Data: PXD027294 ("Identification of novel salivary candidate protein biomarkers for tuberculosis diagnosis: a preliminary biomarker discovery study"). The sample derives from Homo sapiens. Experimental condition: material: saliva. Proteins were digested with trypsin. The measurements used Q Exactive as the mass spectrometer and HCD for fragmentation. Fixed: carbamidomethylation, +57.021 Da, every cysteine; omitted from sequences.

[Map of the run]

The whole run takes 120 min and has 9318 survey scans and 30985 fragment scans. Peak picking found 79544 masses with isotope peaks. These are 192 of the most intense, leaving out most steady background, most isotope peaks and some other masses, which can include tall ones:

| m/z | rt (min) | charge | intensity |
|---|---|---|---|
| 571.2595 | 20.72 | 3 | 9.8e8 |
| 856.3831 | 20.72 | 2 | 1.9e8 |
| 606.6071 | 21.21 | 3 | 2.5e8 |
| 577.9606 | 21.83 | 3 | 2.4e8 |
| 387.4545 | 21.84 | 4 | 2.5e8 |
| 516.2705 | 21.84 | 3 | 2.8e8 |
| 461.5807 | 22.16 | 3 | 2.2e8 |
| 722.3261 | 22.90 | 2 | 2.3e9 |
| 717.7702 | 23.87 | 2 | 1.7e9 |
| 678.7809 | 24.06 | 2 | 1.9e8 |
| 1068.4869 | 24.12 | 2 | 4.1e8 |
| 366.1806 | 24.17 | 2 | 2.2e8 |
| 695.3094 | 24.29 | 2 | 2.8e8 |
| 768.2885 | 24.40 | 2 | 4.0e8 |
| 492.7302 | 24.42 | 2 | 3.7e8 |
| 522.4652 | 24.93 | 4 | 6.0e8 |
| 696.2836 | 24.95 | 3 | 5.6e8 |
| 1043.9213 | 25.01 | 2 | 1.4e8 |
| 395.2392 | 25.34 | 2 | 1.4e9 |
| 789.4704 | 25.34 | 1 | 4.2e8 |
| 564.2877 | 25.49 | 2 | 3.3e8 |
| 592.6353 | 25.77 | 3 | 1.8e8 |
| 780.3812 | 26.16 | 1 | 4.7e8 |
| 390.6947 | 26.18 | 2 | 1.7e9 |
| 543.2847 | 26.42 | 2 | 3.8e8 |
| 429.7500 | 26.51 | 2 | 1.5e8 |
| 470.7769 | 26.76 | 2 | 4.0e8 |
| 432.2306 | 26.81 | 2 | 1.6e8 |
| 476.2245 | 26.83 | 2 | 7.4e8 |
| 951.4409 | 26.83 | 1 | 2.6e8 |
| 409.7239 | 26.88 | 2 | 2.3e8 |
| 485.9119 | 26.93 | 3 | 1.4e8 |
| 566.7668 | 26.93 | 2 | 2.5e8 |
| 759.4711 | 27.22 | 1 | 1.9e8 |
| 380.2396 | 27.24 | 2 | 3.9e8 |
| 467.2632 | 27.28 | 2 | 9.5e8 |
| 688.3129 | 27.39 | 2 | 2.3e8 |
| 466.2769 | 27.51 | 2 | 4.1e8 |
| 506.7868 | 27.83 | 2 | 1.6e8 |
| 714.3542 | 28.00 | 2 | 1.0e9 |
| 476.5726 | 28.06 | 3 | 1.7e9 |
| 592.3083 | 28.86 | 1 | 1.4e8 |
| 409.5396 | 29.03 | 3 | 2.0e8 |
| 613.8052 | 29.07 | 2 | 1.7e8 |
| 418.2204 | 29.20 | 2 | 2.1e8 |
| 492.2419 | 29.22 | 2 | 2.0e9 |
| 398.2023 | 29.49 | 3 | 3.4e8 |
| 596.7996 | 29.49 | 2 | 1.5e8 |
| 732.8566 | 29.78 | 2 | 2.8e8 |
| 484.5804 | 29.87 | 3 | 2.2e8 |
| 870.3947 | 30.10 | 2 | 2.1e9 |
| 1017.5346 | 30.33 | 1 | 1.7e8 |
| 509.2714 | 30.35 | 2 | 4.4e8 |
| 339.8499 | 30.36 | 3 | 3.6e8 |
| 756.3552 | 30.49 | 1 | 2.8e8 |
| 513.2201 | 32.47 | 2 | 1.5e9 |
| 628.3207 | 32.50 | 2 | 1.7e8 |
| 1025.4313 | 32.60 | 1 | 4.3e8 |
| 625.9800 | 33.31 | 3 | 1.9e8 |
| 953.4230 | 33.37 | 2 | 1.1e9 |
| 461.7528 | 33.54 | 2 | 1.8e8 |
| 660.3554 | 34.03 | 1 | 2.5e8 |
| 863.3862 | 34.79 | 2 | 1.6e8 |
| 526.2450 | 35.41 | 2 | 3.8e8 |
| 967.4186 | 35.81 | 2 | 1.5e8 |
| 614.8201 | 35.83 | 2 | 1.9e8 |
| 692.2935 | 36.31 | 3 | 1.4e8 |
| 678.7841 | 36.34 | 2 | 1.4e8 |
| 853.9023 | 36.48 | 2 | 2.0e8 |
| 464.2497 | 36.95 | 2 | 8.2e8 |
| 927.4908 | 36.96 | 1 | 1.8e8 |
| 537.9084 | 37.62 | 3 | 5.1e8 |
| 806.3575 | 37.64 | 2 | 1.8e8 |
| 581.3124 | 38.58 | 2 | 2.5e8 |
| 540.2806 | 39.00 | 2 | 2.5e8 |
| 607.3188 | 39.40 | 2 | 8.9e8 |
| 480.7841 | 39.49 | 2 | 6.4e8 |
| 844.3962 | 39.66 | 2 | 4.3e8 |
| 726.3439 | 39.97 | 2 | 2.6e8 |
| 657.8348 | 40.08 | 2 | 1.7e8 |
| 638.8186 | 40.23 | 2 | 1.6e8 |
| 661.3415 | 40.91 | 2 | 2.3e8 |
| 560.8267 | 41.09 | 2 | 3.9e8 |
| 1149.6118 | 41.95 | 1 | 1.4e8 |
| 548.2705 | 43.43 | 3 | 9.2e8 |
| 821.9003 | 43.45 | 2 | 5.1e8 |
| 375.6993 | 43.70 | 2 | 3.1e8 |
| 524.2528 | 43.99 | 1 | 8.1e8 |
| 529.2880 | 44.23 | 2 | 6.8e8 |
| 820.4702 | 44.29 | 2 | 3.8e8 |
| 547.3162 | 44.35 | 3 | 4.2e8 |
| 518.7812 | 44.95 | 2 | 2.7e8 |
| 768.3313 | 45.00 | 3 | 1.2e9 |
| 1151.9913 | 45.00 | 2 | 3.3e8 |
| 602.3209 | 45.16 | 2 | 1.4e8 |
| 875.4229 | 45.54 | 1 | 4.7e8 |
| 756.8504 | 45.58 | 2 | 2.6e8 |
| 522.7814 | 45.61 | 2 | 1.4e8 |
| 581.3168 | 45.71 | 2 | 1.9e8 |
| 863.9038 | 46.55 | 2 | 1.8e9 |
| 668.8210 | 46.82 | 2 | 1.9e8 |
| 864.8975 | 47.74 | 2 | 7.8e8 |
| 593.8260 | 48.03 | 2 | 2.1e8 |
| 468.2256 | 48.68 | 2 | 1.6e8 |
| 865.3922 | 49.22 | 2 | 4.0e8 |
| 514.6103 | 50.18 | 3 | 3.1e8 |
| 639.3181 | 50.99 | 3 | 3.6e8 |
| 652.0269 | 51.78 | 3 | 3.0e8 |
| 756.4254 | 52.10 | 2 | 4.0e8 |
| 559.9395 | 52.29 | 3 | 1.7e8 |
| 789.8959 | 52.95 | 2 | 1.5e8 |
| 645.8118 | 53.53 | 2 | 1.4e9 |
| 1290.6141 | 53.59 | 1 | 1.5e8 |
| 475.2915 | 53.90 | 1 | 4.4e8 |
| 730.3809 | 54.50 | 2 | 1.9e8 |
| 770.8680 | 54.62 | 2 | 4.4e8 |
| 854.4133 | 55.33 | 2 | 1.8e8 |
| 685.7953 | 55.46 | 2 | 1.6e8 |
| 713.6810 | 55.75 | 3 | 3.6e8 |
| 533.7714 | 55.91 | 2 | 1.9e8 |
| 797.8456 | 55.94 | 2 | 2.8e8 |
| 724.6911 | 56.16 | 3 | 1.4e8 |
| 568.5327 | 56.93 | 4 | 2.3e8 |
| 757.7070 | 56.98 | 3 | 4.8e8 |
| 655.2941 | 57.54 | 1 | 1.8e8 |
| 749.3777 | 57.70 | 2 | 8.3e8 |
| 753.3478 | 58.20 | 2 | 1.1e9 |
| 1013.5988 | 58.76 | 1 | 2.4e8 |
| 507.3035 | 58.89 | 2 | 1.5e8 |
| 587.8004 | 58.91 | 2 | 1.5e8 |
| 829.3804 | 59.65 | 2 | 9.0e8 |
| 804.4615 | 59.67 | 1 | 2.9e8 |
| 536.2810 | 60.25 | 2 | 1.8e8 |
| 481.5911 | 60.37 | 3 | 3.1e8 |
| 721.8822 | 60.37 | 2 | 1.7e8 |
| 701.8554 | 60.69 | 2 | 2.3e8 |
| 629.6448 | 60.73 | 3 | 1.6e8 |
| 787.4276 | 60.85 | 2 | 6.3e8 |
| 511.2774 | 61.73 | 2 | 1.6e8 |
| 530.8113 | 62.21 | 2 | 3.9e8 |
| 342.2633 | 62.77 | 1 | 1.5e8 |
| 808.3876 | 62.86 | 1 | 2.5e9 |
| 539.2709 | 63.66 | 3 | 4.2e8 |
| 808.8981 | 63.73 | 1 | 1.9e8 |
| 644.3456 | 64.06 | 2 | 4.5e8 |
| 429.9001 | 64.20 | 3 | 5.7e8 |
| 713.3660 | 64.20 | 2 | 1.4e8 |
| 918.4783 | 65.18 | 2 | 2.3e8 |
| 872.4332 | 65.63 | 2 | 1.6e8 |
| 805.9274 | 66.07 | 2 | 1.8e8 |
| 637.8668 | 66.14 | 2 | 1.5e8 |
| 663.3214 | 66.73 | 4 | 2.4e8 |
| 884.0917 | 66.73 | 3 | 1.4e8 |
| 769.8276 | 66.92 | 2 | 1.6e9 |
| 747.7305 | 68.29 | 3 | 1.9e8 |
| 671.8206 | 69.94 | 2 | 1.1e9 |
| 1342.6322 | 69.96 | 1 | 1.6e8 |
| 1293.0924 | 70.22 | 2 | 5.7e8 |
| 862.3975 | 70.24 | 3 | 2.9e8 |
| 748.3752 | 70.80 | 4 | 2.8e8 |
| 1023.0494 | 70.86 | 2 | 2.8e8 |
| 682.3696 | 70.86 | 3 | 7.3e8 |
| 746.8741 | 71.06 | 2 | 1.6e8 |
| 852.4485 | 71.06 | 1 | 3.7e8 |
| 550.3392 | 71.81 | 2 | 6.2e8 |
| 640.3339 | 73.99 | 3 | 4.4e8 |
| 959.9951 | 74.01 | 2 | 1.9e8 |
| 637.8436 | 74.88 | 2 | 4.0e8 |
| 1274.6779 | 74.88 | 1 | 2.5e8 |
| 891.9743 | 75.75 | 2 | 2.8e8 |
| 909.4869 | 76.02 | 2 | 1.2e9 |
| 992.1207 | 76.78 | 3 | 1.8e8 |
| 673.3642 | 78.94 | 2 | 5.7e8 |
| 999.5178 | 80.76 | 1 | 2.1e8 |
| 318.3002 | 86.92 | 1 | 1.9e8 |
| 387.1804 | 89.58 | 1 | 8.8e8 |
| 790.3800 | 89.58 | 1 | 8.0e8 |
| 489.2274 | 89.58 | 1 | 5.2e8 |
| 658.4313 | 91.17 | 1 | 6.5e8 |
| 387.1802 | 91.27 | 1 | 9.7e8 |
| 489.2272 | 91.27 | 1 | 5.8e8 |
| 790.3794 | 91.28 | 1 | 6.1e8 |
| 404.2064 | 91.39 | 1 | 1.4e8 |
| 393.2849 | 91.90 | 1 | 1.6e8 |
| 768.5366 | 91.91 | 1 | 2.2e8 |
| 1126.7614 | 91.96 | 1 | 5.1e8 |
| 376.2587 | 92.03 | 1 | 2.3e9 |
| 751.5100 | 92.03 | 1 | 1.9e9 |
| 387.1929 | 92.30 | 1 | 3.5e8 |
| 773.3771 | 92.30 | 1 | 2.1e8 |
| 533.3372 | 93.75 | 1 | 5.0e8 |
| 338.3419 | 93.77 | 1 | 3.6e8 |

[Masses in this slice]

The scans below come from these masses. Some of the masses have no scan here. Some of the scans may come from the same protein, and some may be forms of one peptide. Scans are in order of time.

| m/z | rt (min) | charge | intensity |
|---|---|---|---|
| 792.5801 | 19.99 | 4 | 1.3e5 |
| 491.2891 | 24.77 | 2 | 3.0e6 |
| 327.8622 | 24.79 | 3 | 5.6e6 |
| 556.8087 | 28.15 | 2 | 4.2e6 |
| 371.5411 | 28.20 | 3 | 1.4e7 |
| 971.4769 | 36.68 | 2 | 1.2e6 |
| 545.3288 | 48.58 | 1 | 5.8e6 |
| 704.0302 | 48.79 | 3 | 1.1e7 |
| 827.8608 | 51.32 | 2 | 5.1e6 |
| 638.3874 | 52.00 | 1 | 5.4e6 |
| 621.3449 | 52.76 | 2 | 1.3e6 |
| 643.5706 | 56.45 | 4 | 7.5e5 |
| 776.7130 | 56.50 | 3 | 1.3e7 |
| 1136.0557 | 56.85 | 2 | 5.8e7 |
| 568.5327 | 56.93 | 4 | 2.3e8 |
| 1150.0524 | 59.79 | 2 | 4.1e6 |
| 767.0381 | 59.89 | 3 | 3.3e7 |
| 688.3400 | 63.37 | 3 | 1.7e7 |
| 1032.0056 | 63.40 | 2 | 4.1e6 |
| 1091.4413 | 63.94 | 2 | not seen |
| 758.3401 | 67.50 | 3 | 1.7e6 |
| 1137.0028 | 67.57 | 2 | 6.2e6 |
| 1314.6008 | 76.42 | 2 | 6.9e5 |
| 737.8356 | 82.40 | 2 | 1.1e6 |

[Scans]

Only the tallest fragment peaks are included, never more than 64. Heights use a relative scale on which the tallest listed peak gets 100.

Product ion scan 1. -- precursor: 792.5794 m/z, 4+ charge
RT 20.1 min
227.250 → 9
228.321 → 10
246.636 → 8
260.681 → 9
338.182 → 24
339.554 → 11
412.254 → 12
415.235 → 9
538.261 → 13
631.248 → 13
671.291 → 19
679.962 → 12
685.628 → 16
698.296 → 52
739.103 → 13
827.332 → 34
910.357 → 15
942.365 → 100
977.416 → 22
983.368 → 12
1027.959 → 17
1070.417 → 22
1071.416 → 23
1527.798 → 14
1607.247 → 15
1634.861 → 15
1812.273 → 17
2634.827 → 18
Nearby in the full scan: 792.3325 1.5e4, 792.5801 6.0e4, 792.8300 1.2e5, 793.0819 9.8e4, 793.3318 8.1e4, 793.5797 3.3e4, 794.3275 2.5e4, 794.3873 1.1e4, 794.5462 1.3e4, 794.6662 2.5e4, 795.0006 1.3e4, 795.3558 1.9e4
Labelled peaks: 338.18 is y2 | 538.26 is y4 | 631.25 is b5 | 698.30 is y5 | 827.33 is y6 | 942.37 is y7 | 1070.42 is y8 | 1071.42 is y8 iso1
Assignment: KEEEDQRN[+0.9840]AAGHGSSGGGGGNTQDECAEYR
Confidence in the match: 0.25
Runners-up: KEEEDQRNAAGHGSSGGGGGN[+0.9840]TQDECAEYR - 0.15; KEEEDQRNAAGHGSSGGGGGNTQDECAEYR at M+1 - 0.05; KEEEDQ[+0.9840]RNAAGHGSSGGGGGNTQDECAEYR - 0.05
The extra dalton could be deamidation or an isotope peak.

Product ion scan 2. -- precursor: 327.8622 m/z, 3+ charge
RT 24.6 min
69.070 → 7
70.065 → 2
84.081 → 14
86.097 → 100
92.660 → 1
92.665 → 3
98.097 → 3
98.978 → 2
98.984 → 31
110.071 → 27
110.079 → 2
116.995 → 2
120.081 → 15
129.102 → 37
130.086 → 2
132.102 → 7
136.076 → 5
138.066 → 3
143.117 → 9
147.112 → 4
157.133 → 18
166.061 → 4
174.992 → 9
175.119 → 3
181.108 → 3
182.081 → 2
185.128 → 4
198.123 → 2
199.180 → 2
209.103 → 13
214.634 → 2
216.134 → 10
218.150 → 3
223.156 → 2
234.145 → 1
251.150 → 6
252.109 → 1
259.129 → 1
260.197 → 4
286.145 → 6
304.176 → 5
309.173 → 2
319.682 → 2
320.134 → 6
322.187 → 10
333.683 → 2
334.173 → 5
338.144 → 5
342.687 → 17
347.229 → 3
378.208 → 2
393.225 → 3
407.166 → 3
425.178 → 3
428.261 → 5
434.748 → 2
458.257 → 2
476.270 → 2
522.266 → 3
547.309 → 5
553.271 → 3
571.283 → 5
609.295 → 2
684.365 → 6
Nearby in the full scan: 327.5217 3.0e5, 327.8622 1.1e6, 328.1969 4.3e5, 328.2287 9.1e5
Labelled peaks: 84.08 is Imm-K-NH3 | 86.10 is Imm-L/I | 110.07 is Imm-H | 132.10 is y1 | 157.13 is a2 | 181.11 is int. HA-CO | 185.13 is b2 | 198.12 is int. SK-H2O | 209.10 is int. HA | 216.13 is int. SK | 223.16 is int. IH-CO | 251.15 is int. IH | 260.20 is y2 | 309.17 is b6-H2O^2 | 320.13 is int. HAE-H2O | 322.19 is prec-NH3^3 | 333.68 is y6-H2O^2 | 334.17 is y6-NH3^2 | 338.14 is int. HAE | 342.69 is y6^2 | 347.23 is y3 | 393.23 is int. AIHA | 425.18 is int. HAES | 434.75 is y8^2 | 458.26 is y4-H2O | 476.27 is y4 | 547.31 is y5 | 684.37 is y6
Assignment: IAIHAESKL
Confidence in the match: 0.99

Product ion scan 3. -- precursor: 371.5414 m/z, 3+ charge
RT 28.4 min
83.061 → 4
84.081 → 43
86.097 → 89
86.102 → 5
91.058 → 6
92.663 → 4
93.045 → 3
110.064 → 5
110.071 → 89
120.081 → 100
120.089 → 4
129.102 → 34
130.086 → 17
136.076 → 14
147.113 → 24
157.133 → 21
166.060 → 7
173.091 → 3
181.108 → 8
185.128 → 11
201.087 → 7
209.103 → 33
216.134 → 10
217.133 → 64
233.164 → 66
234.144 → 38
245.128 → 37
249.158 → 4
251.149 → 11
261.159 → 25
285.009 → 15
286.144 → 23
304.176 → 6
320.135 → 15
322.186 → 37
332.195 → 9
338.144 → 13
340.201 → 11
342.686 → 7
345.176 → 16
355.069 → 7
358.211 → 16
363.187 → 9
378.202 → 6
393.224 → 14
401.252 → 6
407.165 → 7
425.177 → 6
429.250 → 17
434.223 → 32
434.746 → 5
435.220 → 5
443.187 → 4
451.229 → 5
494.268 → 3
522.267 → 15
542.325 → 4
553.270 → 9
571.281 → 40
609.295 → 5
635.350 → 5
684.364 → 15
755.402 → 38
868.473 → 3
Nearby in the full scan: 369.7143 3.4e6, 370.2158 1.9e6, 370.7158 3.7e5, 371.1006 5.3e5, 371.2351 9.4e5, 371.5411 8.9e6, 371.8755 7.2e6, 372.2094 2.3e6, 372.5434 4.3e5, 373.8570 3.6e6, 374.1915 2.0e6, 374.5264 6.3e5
Labelled peaks: 84.08 is Imm-K-NH3 | 86.10 is Imm-L/I | 110.07 is Imm-H | 120.08 is Imm-F | 129.10 is y1-H2O | 130.09 is y1-NH3 | 147.11 is y1 | 157.13 is int. IA-CO | 173.09 is y3-H2O^2 | 185.13 is int. IA | 201.09 is int. AE | 209.10 is y4-NH3^2 | 216.13 is y2-H2O | 217.13 is a2 | 233.16 is int. FI-CO | 234.14 is y2 | 245.13 is b2 | 251.15 is int. IH | 261.16 is int. FI | 286.14 is y5^2 | 320.14 is int. HAE-H2O | 322.19 is int. AIH | 332.20 is int. FIA | 338.14 is int. HAE | 340.20 is b6^2 | 342.69 is y6^2 | 345.18 is y3-H2O | 358.21 is b3 | 363.19 is y3 | 378.20 is y7^2 | 393.22 is int. AIHA | 401.25 is a4 | 425.18 is int. HAES | 429.25 is b4 | 434.22 is y4 | 434.75 is y8^2 | 451.23 is int. IHAE | 542.33 is b5 | 553.27 is y5-H2O | 571.28 is y5 | 684.36 is y6 | 755.40 is y7
Assignment: PFIAIHAESK
Confidence in the match: 0.99

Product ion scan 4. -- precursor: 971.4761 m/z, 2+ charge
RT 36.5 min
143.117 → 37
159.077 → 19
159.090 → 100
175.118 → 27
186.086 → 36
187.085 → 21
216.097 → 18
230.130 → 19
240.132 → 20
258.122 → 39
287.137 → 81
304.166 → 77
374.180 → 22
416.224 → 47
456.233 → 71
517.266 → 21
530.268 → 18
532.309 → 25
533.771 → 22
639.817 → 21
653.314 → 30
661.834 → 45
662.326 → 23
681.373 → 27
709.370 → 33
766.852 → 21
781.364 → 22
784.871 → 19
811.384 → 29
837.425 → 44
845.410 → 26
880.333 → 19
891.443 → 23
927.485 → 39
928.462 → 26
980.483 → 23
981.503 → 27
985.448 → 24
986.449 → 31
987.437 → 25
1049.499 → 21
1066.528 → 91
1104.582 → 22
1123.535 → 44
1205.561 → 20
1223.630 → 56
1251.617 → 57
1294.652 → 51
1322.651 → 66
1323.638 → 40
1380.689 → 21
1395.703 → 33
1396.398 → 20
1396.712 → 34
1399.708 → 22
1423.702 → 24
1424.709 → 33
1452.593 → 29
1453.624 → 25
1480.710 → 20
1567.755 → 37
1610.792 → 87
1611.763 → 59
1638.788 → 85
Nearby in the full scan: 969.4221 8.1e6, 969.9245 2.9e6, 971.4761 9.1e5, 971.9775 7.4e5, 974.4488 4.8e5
Labelled peaks: 159.09 is Imm-W | 186.09 is b2 | 216.10 is int. GSA | 304.17 is y2 | 456.23 is b4 | 533.77 is b10^2 | 653.31 is b13-NH3^2 | 661.83 is b13^2 | 681.37 is a7 | 709.37 is b7 | 811.38 is b17-NH3^2 | 837.43 is b8 | 987.44 is y10-NH3 | 1049.50 is b10-NH3 | 1066.53 is b10 | 1251.62 is b12 | 1294.65 is a13 | 1322.65 is b13 | 1395.70 is a14 | 1396.71 is a14 iso1 | 1423.70 is b14 | 1424.71 is b14 iso1 | 1480.71 is b15 | 1567.76 is b16 | 1610.79 is a17 | 1638.79 is b17
Assignment: GQNRPGVQTQGQATGSAWV
Confidence in the match: 0.99

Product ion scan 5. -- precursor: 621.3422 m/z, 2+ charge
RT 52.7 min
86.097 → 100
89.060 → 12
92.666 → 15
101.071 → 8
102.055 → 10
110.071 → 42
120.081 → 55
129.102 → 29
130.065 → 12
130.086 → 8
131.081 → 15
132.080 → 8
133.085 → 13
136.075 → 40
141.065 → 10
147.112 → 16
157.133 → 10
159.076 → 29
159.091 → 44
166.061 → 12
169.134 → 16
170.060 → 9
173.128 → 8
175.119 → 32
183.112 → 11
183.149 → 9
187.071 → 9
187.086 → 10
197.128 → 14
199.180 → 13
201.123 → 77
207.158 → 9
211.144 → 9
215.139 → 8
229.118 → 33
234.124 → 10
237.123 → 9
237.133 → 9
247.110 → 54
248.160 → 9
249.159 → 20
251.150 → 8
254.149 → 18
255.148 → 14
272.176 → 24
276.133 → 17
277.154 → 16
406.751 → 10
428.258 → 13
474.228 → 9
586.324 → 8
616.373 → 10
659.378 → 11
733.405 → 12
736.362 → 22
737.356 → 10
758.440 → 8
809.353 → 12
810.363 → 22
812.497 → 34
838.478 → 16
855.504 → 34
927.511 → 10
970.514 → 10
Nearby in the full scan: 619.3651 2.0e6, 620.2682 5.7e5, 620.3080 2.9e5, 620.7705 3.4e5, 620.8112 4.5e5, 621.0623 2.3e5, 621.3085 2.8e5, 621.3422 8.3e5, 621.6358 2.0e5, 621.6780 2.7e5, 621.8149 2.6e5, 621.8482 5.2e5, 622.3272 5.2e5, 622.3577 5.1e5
Labelled peaks: 86.10 is Imm-L/I | 102.06 is Imm-E | 131.08 is a2 | 141.07 is b2-H2O | 159.08 is b2 | 175.12 is y1 | 254.15 is b3-H2O | 428.26 is y7^2 | 659.38 is y5 | 758.44 is y6 | 838.48 is y7-NH3 | 855.50 is y7 | 970.51 is y8
Assignment: GTLDPVEK[+43.0058]ALR
Confidence in the match: 0.90

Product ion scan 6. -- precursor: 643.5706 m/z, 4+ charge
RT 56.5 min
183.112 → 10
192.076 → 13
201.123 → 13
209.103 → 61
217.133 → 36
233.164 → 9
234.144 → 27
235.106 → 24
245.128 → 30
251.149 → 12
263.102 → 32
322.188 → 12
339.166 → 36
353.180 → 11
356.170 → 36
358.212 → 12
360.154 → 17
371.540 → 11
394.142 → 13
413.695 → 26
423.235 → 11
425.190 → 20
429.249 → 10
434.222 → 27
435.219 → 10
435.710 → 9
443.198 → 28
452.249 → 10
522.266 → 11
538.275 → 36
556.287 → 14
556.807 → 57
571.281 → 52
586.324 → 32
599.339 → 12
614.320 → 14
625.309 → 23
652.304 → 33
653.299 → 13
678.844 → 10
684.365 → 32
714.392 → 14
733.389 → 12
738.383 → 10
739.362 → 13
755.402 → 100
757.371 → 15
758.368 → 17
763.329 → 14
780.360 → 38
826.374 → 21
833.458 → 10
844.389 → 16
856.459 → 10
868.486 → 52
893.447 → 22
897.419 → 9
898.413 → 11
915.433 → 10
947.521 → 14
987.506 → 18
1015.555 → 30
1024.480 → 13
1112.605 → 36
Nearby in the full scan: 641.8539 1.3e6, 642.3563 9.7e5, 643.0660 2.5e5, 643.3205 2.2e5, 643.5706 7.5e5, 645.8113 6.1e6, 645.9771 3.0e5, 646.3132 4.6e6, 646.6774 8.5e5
Compared with scan 3, the neutral mass is about 1458.65 Da heavier. Shared peaks include that scan's y2, y4, y5, y6 and y7.
Labelled peaks: 209.10 is y4-NH3^2 | 234.14 is y2 | 322.19 is int. AIH | 356.17 is int. AHF | 358.21 is int. PFI | 360.15 is int. DPF | 371.54 is y10^3 | 429.25 is int. PFIA | 434.22 is y4 | 435.22 is int. FSIS | 556.81 is y10^2 | 571.28 is y5 | 614.32 is y11^2 | 678.84 is y12^2 | 684.37 is y6 | 738.38 is y7-NH3 | 755.40 is y7 | 868.49 is y8 | 1015.56 is y9 | 1112.61 is y10
Assignment: DGKAHFSISNSAEDPFIAIHAESK
Confidence in the match: 0.90

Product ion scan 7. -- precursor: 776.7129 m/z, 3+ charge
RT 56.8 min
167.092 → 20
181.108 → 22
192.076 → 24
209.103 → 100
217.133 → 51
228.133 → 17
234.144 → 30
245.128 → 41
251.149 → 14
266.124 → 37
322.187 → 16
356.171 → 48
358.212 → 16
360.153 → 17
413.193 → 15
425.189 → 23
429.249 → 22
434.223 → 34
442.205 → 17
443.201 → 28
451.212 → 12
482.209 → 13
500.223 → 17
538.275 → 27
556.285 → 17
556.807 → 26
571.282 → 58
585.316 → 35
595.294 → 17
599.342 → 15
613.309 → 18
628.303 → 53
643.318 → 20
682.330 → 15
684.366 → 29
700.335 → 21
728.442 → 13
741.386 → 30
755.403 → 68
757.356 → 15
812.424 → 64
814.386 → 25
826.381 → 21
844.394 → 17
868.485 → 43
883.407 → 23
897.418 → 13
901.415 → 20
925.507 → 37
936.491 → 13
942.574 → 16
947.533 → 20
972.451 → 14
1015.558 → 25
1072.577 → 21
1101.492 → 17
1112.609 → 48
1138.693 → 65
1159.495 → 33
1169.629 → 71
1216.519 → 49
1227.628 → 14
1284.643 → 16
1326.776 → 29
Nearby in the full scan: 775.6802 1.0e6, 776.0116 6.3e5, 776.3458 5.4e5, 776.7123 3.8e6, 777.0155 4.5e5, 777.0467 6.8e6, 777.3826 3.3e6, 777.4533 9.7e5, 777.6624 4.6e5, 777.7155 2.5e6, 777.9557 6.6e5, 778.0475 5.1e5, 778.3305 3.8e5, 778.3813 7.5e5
Labelled peaks: -
Assignment: no peptide assigned

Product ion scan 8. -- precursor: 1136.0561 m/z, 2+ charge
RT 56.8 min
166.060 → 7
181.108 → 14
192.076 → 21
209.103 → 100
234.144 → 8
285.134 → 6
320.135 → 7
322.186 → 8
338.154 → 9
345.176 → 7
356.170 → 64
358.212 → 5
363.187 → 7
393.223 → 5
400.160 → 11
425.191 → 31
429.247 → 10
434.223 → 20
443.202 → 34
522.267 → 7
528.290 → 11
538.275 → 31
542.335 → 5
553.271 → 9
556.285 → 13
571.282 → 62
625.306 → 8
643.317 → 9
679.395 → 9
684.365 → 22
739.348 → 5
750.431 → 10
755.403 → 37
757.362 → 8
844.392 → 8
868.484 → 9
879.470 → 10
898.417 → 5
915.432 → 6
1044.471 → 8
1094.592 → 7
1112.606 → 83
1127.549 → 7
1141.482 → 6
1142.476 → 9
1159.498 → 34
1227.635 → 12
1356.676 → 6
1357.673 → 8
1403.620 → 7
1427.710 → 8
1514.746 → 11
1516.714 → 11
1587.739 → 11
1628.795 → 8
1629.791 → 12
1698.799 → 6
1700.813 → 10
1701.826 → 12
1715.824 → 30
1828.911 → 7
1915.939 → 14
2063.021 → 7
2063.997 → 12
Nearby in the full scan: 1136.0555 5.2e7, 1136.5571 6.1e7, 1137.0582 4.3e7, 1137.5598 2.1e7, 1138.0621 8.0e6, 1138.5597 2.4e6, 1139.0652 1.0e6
Against scan 6, the neutral mass is about 300.16 Da lighter. The peaks in common include that scan's y2, y4, y5, y6, y7, y8 and y10.
Labelled peaks: 181.11 is a2 | 209.10 is b2 | 234.14 is y2 | 285.13 is int. HF | 322.19 is int. AIH | 345.18 is y3-H2O | 356.17 is b3 | 358.21 is int. PFI | 363.19 is y3 | 393.22 is int. AIHA | 425.19 is b4-H2O | 429.25 is int. PFIA | 434.22 is y4 | 443.20 is b4 | 528.29 is a5 | 538.28 is b5-H2O | 542.34 is int. PFIAI | 553.27 is y5-H2O | 556.29 is b5 | 571.28 is y5 | 625.31 is b6-H2O | 643.32 is b6 | 679.40 is int. PFIAIH | 684.37 is y6 | 739.35 is b7-H2O | 755.40 is y7 | 757.36 is b7 | 844.39 is b8 | 868.48 is y8 | 915.43 is b9 | 1044.47 is b10 | 1094.59 is y10-H2O | 1112.61 is y10 | 1127.55 is prec-NH3^2 | 1141.48 is b11-H2O | 1142.48 is b11-NH3 | 1159.50 is b11 | 1227.64 is y11 | 1356.68 is y12 | 1357.67 is y12 iso1 | 1403.62 is b13 | 1427.71 is y13 | 1514.75 is y14 | 1516.71 is b14 | 1587.74 is b15 | 1628.80 is y15 | 1629.79 is y15 iso1 | 1698.80 is y16-NH3 | 1700.81 is b16 | 1701.83 is b16 iso1 | 1715.82 is y16 | 1828.91 is y17 | 1915.94 is y18 | 2063.02 is y19
Assignment: AHFSISNSAEDPFIAIHAESK
Confidence in the match: 0.99

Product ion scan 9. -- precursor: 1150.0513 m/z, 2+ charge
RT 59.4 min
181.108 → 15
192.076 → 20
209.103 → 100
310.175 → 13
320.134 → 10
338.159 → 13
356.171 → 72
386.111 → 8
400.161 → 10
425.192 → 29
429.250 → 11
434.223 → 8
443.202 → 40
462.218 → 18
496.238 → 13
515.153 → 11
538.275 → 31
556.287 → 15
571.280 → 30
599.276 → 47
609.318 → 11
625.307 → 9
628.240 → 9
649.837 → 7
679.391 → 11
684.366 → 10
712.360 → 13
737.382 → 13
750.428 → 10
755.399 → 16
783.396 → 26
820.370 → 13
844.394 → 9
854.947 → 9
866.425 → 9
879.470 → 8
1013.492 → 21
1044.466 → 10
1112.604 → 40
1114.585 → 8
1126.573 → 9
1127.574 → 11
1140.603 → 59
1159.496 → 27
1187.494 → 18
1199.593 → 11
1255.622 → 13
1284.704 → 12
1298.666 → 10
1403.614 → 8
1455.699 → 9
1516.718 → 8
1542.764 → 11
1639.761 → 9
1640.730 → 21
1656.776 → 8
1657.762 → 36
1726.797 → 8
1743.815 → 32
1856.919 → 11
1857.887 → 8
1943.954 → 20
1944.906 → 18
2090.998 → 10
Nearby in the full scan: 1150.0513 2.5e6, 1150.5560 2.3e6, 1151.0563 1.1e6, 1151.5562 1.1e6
Against scan 8, this peptide measures about 27.99 Da heavier. Shared peaks include that scan's b3, b4, b5, b8, b10, b11, b13 and b14. Shifted by that mass: that scan's y4 to 462.22, y5 to 599.28, y6 to 712.36, y7 to 783.40, y10 to 1140.60.
Labelled peaks: 181.11 is a2 | 209.10 is b2 | 338.16 is b3-H2O | 356.17 is b3 | 425.19 is b4-H2O | 429.25 is int. PFIA | 443.20 is b4 | 462.22 is y4 | 538.28 is b5-H2O | 556.29 is b5 | 599.28 is y5 | 625.31 is b6-H2O | 679.39 is int. PFIAIH | 712.36 is y6 | 783.40 is y7 | 844.39 is b8 | 1044.47 is b10 | 1140.60 is y10 | 1159.50 is b11 | 1255.62 is y11 | 1403.61 is b13 | 1455.70 is y13 | 1516.72 is b14 | 1639.76 is y15-NH3 | 1656.78 is y15 | 1726.80 is y16-NH3 | 1743.82 is y16 | 2091.00 is y19
Assignment: AHFSISNSAEDPFIAIHAES[+27.9949]K
Confidence in the match: 0.85

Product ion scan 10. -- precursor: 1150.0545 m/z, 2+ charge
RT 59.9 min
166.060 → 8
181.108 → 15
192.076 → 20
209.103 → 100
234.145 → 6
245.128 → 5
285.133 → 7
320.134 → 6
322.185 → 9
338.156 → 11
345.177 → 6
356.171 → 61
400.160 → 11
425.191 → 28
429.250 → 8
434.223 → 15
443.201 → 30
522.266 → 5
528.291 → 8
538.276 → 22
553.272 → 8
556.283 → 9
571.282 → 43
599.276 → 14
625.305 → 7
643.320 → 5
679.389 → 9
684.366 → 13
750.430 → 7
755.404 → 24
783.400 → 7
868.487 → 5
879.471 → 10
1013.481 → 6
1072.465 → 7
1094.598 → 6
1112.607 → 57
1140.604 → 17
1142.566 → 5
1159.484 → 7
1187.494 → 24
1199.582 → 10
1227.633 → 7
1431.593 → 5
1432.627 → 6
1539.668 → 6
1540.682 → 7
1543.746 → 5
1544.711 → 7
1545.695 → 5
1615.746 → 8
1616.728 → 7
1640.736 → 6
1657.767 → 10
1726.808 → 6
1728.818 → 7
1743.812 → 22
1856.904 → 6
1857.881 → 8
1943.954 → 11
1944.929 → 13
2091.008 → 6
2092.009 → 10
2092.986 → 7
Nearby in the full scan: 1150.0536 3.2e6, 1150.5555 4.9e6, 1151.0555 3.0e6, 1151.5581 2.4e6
Same precursor as scan 9. A modification may sit on another residue here, which would move the fragments between the two sites. Shared peaks include scan 9's b2, b3, b4, b5, y16 and y19.
Labelled peaks: 181.11 is a2 | 209.10 is b2 | 234.15 is y2 | 245.13 is int. PF | 285.13 is int. HF | 322.19 is int. AIH | 338.16 is b3-H2O | 345.18 is y3-H2O | 356.17 is b3 | 425.19 is b4-H2O | 429.25 is int. PFIA | 434.22 is y4 | 443.20 is b4 | 528.29 is a5 | 538.28 is b5-H2O | 553.27 is y5-H2O | 556.28 is b5 | 571.28 is y5 | 625.31 is b6-H2O | 643.32 is b6 | 679.39 is int. PFIAIH | 684.37 is y6 | 755.40 is y7 | 868.49 is y8 | 1072.47 is b10 | 1094.60 is y10-H2O | 1112.61 is y10 | 1187.49 is b11 | 1227.63 is y11 | 1544.71 is b14 | 1615.75 is b15 | 1728.82 is b16 | 1743.81 is y16 | 1856.90 is y17 | 2091.01 is y19 | 2092.01 is y19 iso1
Assignment: AHFSISNS[+27.9949]AEDPFIAIHAESK
Confidence in the match: 0.85

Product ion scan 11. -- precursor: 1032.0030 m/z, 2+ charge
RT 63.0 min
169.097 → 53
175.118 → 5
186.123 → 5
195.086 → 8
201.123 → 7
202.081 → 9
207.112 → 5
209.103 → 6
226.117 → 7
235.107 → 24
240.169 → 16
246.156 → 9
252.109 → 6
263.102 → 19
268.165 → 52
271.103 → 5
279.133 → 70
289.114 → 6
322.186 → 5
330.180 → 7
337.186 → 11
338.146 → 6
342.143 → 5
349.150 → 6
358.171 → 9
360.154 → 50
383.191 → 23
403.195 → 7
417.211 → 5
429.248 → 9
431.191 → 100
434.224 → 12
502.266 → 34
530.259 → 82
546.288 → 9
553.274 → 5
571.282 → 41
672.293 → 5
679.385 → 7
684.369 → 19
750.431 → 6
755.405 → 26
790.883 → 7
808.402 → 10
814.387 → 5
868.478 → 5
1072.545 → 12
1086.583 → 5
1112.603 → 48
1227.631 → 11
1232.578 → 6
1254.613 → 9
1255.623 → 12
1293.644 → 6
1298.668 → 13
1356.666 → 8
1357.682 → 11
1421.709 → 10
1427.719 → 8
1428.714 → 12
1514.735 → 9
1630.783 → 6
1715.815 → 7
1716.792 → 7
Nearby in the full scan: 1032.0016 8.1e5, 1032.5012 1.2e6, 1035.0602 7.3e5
Compared with scan 8, the neutral mass is about 208.11 Da lighter. Recurring here: scan 8's y7, y8, y10, y11, y12, y13, y14 and y16.
Labelled peaks: 207.11 is a2 | 235.11 is b2 | 271.10 is int. SNS-H2O | 289.11 is int. SNS | 322.19 is int. AIH | 330.18 is b3-H2O | 338.15 is int. HAE | 360.15 is int. DPF | 417.21 is b4-H2O | 429.25 is int. PFIA | 434.22 is y4 | 553.27 is y5-H2O | 571.28 is y5 | 679.39 is int. PFIAIH | 684.37 is y6 | 755.41 is y7 | 868.48 is y8 | 1112.60 is y10 | 1227.63 is y11 | 1356.67 is y12 | 1427.72 is y13 | 1428.71 is y13 iso1 | 1514.74 is y14 | 1715.82 is y16
Assignment: FSISNSAEDPFIAIHAESK
Confidence in the match: 0.99

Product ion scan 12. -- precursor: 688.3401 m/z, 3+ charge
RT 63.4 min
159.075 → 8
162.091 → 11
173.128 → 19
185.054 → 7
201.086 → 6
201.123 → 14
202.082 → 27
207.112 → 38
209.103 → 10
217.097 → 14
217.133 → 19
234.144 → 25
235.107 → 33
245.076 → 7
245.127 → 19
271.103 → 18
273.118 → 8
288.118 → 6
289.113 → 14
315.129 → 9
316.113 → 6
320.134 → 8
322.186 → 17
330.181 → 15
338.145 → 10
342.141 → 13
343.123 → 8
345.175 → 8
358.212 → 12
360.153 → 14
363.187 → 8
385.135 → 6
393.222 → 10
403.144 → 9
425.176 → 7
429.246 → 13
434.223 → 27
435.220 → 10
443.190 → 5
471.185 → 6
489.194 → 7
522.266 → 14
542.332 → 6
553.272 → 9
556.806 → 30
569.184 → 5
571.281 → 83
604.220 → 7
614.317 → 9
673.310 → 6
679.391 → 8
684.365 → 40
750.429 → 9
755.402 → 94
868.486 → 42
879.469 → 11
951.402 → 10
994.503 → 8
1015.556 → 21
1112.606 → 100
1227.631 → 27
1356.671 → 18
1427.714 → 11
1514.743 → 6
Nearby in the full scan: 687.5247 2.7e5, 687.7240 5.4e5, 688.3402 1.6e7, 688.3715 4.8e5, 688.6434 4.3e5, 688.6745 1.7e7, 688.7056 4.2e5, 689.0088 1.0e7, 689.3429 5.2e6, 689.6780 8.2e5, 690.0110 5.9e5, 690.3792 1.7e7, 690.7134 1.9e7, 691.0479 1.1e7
The same neutral mass as scan 11, in a different charge state and at about the same time. Recurring here: that scan's y6, y7, y8, y10, y11, y12, y13 and y14.
Labelled peaks: 159.08 is int. SA | 173.13 is int. SI-CO | 201.09 is int. AE | 201.12 is int. SI | 202.08 is int. SN | 207.11 is a2 | 209.10 is y4-NH3^2 | 217.10 is b2-H2O | 217.13 is int. PF-CO | 234.14 is y2 | 235.11 is b2 | 245.08 is int. ED | 245.13 is int. PF | 271.10 is int. SNS-H2O | 273.12 is int. NSA | 288.12 is int. SAE | 289.11 is int. SNS | 316.11 is int. AED | 320.13 is int. HAE-H2O | 322.19 is int. AIH | 330.18 is b3-H2O | 338.15 is int. HAE | 345.18 is y3-H2O | 358.21 is int. PFI | 360.15 is int. DPF | 363.19 is y3 | 393.22 is int. AIHA | 403.14 is int. SAED | 425.18 is int. HAES | 429.25 is int. PFIA | 434.22 is y4 | 435.22 is b4 | 489.19 is int. EDPF | 542.33 is int. PFIAI | 553.27 is y5-H2O | 556.81 is y10^2 | 571.28 is y5 | 614.32 is y11^2 | 679.39 is int. PFIAIH | 684.37 is y6 | 755.40 is y7 | 868.49 is y8 | 951.40 is b9 | 1015.56 is y9 | 1112.61 is y10 | 1227.63 is y11 | 1356.67 is y12 | 1427.71 is y13 | 1514.74 is y14
Assignment: FSISNSAEDPFIAIHAESK
Confidence in the match: 0.99

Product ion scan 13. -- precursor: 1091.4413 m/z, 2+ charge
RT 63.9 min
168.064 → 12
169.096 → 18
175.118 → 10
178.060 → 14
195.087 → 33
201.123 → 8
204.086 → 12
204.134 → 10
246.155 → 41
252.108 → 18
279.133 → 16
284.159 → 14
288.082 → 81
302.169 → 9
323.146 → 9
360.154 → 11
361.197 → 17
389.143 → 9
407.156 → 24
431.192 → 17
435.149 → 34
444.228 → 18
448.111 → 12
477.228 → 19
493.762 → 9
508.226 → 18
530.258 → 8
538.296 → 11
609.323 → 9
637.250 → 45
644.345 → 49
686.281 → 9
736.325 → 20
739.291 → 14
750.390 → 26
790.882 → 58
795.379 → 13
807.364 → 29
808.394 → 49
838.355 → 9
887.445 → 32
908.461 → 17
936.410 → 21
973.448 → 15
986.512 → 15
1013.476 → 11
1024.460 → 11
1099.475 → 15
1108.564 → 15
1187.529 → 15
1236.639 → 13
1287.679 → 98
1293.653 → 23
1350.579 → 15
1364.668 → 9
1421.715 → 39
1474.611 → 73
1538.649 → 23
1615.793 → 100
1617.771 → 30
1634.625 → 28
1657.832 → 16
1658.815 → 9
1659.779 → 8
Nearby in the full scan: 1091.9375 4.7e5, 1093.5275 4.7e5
Labelled peaks: 204.13 is y2 | 288.08 is b3 | 407.16 is a4 | 435.15 is b4 | 477.23 is y5 | 736.33 is y7 | 739.29 is int. PDYYEA | 807.36 is y8 | 936.41 is y9 | 1099.48 is y10 | 1474.61 is y13 | 1634.63 is y14
Assignment: DGDFICPDYYEAVCGTDGK
Confidence in the match: 0.99

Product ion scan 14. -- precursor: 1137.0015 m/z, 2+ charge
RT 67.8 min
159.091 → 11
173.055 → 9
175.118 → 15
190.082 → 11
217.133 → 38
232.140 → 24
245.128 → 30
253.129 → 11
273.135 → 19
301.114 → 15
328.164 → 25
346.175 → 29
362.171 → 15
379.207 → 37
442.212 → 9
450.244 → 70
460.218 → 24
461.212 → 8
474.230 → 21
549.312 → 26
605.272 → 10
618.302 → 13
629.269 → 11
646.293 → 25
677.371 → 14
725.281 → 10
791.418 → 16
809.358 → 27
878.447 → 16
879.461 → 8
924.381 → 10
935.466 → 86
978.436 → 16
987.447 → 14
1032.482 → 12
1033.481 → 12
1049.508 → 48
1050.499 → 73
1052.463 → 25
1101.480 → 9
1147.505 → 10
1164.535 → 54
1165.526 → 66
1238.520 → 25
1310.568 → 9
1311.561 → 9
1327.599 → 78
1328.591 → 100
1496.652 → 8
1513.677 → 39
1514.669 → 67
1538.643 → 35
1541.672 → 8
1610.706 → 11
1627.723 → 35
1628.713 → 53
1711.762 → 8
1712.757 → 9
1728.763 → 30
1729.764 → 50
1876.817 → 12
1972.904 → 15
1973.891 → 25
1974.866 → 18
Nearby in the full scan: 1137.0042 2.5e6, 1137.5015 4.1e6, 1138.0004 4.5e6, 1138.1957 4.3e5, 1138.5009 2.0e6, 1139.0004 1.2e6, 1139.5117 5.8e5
Labelled peaks: 159.09 is Imm-W | 173.06 is b2 | 175.12 is y1 | 217.13 is int. PF-CO | 232.14 is y2 | 245.13 is int. PF | 301.11 is b3 | 328.16 is int. PFT-H2O | 346.18 is int. PFT | 379.21 is y3 | 450.24 is y4 | 460.22 is int. PFTN | 474.23 is int. QPFT | 549.31 is y5 | 646.29 is int. PFTNW | 677.37 is y6 | 791.42 is y7 | 809.36 is int. PFTNWY | 878.45 is y8 | 935.47 is y9 | 978.44 is y17-NH3^2 | 1032.48 is y10-NH3 | 1033.48 is y10-NH3 iso1 | 1049.51 is y10 | 1147.51 is y11-NH3 | 1164.54 is y11 | 1310.57 is y12-NH3 | 1311.56 is y12-NH3 iso1 | 1327.60 is y12 | 1328.59 is y12 iso1 | 1496.65 is y13-NH3 | 1513.68 is y13 | 1514.67 is y13 iso1 | 1610.71 is y14-NH3 | 1627.72 is y14 | 1628.71 is y14 iso1 | 1728.76 is y15 | 1729.76 is y15 iso1 | 1972.90 is y17
Assignment: DGQPFTNWYDNGSNQVAFGR
Confidence in the match: 0.99

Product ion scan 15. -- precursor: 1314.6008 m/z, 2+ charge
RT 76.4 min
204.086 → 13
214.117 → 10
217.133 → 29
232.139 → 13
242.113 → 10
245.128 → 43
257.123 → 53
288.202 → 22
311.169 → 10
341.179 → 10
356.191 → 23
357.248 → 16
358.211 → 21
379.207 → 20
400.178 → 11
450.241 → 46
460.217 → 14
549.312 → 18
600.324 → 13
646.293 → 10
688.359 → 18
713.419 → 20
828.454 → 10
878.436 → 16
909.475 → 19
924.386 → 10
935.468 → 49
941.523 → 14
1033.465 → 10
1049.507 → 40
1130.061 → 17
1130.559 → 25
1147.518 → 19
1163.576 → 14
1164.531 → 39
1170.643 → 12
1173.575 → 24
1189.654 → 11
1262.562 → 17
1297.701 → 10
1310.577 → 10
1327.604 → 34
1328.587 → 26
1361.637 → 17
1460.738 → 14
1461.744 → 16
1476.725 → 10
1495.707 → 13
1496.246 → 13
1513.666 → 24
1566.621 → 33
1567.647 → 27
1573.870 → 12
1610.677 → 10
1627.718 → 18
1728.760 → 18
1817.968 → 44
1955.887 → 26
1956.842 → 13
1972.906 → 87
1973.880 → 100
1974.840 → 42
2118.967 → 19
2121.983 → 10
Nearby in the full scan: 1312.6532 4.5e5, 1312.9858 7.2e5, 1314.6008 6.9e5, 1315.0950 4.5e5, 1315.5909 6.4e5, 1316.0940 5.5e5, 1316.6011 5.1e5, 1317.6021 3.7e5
Relative to scan 14, the neutral mass is about 355.20 Da heavier. The peaks in common include scan 14's y9, y10, y11, y12, y13, y14, y15 and y17.
Labelled peaks: 232.14 is y2 | 257.12 is b2 | 356.19 is b3 | 379.21 is y3 | 400.18 is int. VDGQ | 450.24 is y4 | 460.22 is int. PFTN | 549.31 is y5 | 646.29 is int. PFTNW | 878.44 is y8 | 935.47 is y9 | 1049.51 is y10 | 1147.52 is y11-NH3 | 1164.53 is y11 | 1310.58 is y12-NH3 | 1327.60 is y12 | 1513.67 is y13 | 1610.68 is y14-NH3 | 1627.72 is y14 | 1728.76 is y15 | 1972.91 is y17
Assignment: [+43.0058]-NVVDGQPFTNWYDNGSNQVAFGR
Confidence in the match: 0.65

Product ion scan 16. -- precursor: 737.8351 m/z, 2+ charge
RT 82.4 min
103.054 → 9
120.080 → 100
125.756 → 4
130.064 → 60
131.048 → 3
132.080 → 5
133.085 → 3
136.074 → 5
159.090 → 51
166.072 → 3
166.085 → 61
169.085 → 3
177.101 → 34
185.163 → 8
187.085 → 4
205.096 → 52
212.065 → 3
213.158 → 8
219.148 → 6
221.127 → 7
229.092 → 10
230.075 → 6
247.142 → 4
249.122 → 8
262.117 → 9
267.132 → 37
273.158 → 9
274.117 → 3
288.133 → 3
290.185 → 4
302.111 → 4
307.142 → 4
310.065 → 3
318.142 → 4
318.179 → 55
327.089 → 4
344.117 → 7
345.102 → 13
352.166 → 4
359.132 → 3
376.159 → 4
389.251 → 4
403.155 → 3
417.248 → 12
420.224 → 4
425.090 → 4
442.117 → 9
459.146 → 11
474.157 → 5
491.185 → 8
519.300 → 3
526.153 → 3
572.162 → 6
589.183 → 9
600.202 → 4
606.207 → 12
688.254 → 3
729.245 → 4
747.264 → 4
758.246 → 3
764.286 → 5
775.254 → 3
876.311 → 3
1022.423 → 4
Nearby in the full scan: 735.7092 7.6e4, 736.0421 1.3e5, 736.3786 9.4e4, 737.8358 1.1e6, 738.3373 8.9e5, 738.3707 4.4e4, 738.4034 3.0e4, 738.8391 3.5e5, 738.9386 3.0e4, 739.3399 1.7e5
Labelled peaks: 120.08 is Imm-F | 159.09 is Imm-W | 166.09 is y1 | 177.10 is a2 | 185.16 is int. IV-CO | 187.09 is b2-H2O | 205.10 is b2 | 213.16 is int. IV | 219.15 is int. VF-CO | 229.09 is int. NN | 230.08 is int. ND | 247.14 is int. VF | 249.12 is y2-H2O | 262.12 is int. FN | 267.13 is y2 | 274.12 is int. DW-CO | 288.13 is int. WT | 290.19 is a3 | 302.11 is int. DW | 318.18 is b3 | 344.12 is int. NND | 345.10 is int. NDD | 376.16 is int. FNN | 389.25 is a4 | 417.25 is b4 | 459.15 is int. NNDD | 491.19 is int. FNND
Assignment: GFIVFNNDDWTF
Confidence in the match: 0.60

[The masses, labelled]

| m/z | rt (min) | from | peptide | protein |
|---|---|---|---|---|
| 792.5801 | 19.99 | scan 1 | KEEEDQRN[+0.9840]AAGHGSSGGGGGNTQDECAEYR (only a guess) | SPINK5, if the peptide is right |
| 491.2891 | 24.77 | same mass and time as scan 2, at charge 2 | IAIHAESKL | AMY1A (or a close relative) |
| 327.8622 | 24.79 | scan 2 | IAIHAESKL | AMY1A (or a close relative) |
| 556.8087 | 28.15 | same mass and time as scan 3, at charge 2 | PFIAIHAESK | AMY1A (or a close relative) |
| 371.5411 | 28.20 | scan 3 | PFIAIHAESK | AMY1A (or a close relative) |
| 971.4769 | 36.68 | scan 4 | GQNRPGVQTQGQATGSAWV | CRNN |
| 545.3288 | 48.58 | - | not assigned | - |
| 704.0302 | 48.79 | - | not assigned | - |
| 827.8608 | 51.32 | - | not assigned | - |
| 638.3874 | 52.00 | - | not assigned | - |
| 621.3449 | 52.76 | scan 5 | GTLDPVEK[+43.0058]ALR | HSPA8 |
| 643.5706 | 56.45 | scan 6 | DGKAHFSISNSAEDPFIAIHAESK | AMY1A (or a close relative) |
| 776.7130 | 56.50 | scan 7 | not assigned | - |
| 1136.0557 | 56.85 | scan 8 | AHFSISNSAEDPFIAIHAESK | AMY1A (or a close relative) |
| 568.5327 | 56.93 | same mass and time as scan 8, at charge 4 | AHFSISNSAEDPFIAIHAESK | AMY1A (or a close relative) |
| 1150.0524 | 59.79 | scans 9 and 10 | AHFSISNSAEDPFIAIHAES[+27.9949]K | AMY1A (or a close relative) |
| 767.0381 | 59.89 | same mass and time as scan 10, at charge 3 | AHFSISNS[+27.9949]AEDPFIAIHAESK | AMY1A (or a close relative) |
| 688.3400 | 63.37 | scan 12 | FSISNSAEDPFIAIHAESK | AMY1A (or a close relative) |
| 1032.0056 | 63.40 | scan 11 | FSISNSAEDPFIAIHAESK | AMY1A (or a close relative) |
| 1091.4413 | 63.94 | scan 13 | DGDFICPDYYEAVCGTDGK | SPINK5 |
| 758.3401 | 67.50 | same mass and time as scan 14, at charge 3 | DGQPFTNWYDNGSNQVAFGR | AMY1A (or a close relative) |
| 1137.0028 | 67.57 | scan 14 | DGQPFTNWYDNGSNQVAFGR | AMY1A (or a close relative) |
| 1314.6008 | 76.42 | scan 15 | [+43.0058]-NVVDGQPFTNWYDNGSNQVAFGR (uncertain) | AMY1A (or a close relative), if the peptide is right |
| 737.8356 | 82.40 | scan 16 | GFIVFNNDDWTF (uncertain) | AMY1A (or a close relative), if the peptide is right |

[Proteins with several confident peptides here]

- Scans 2, 3, 6, 8, 9, 10, 11, 12 and 14: 6 peptides of Alpha-amylase 1A (AMY1A, P0DUB6). These scans cover residues 417-436 and 487-511 of its 511 residues. Each could also come from a close relative. Scans 15 and 16 may belong here too.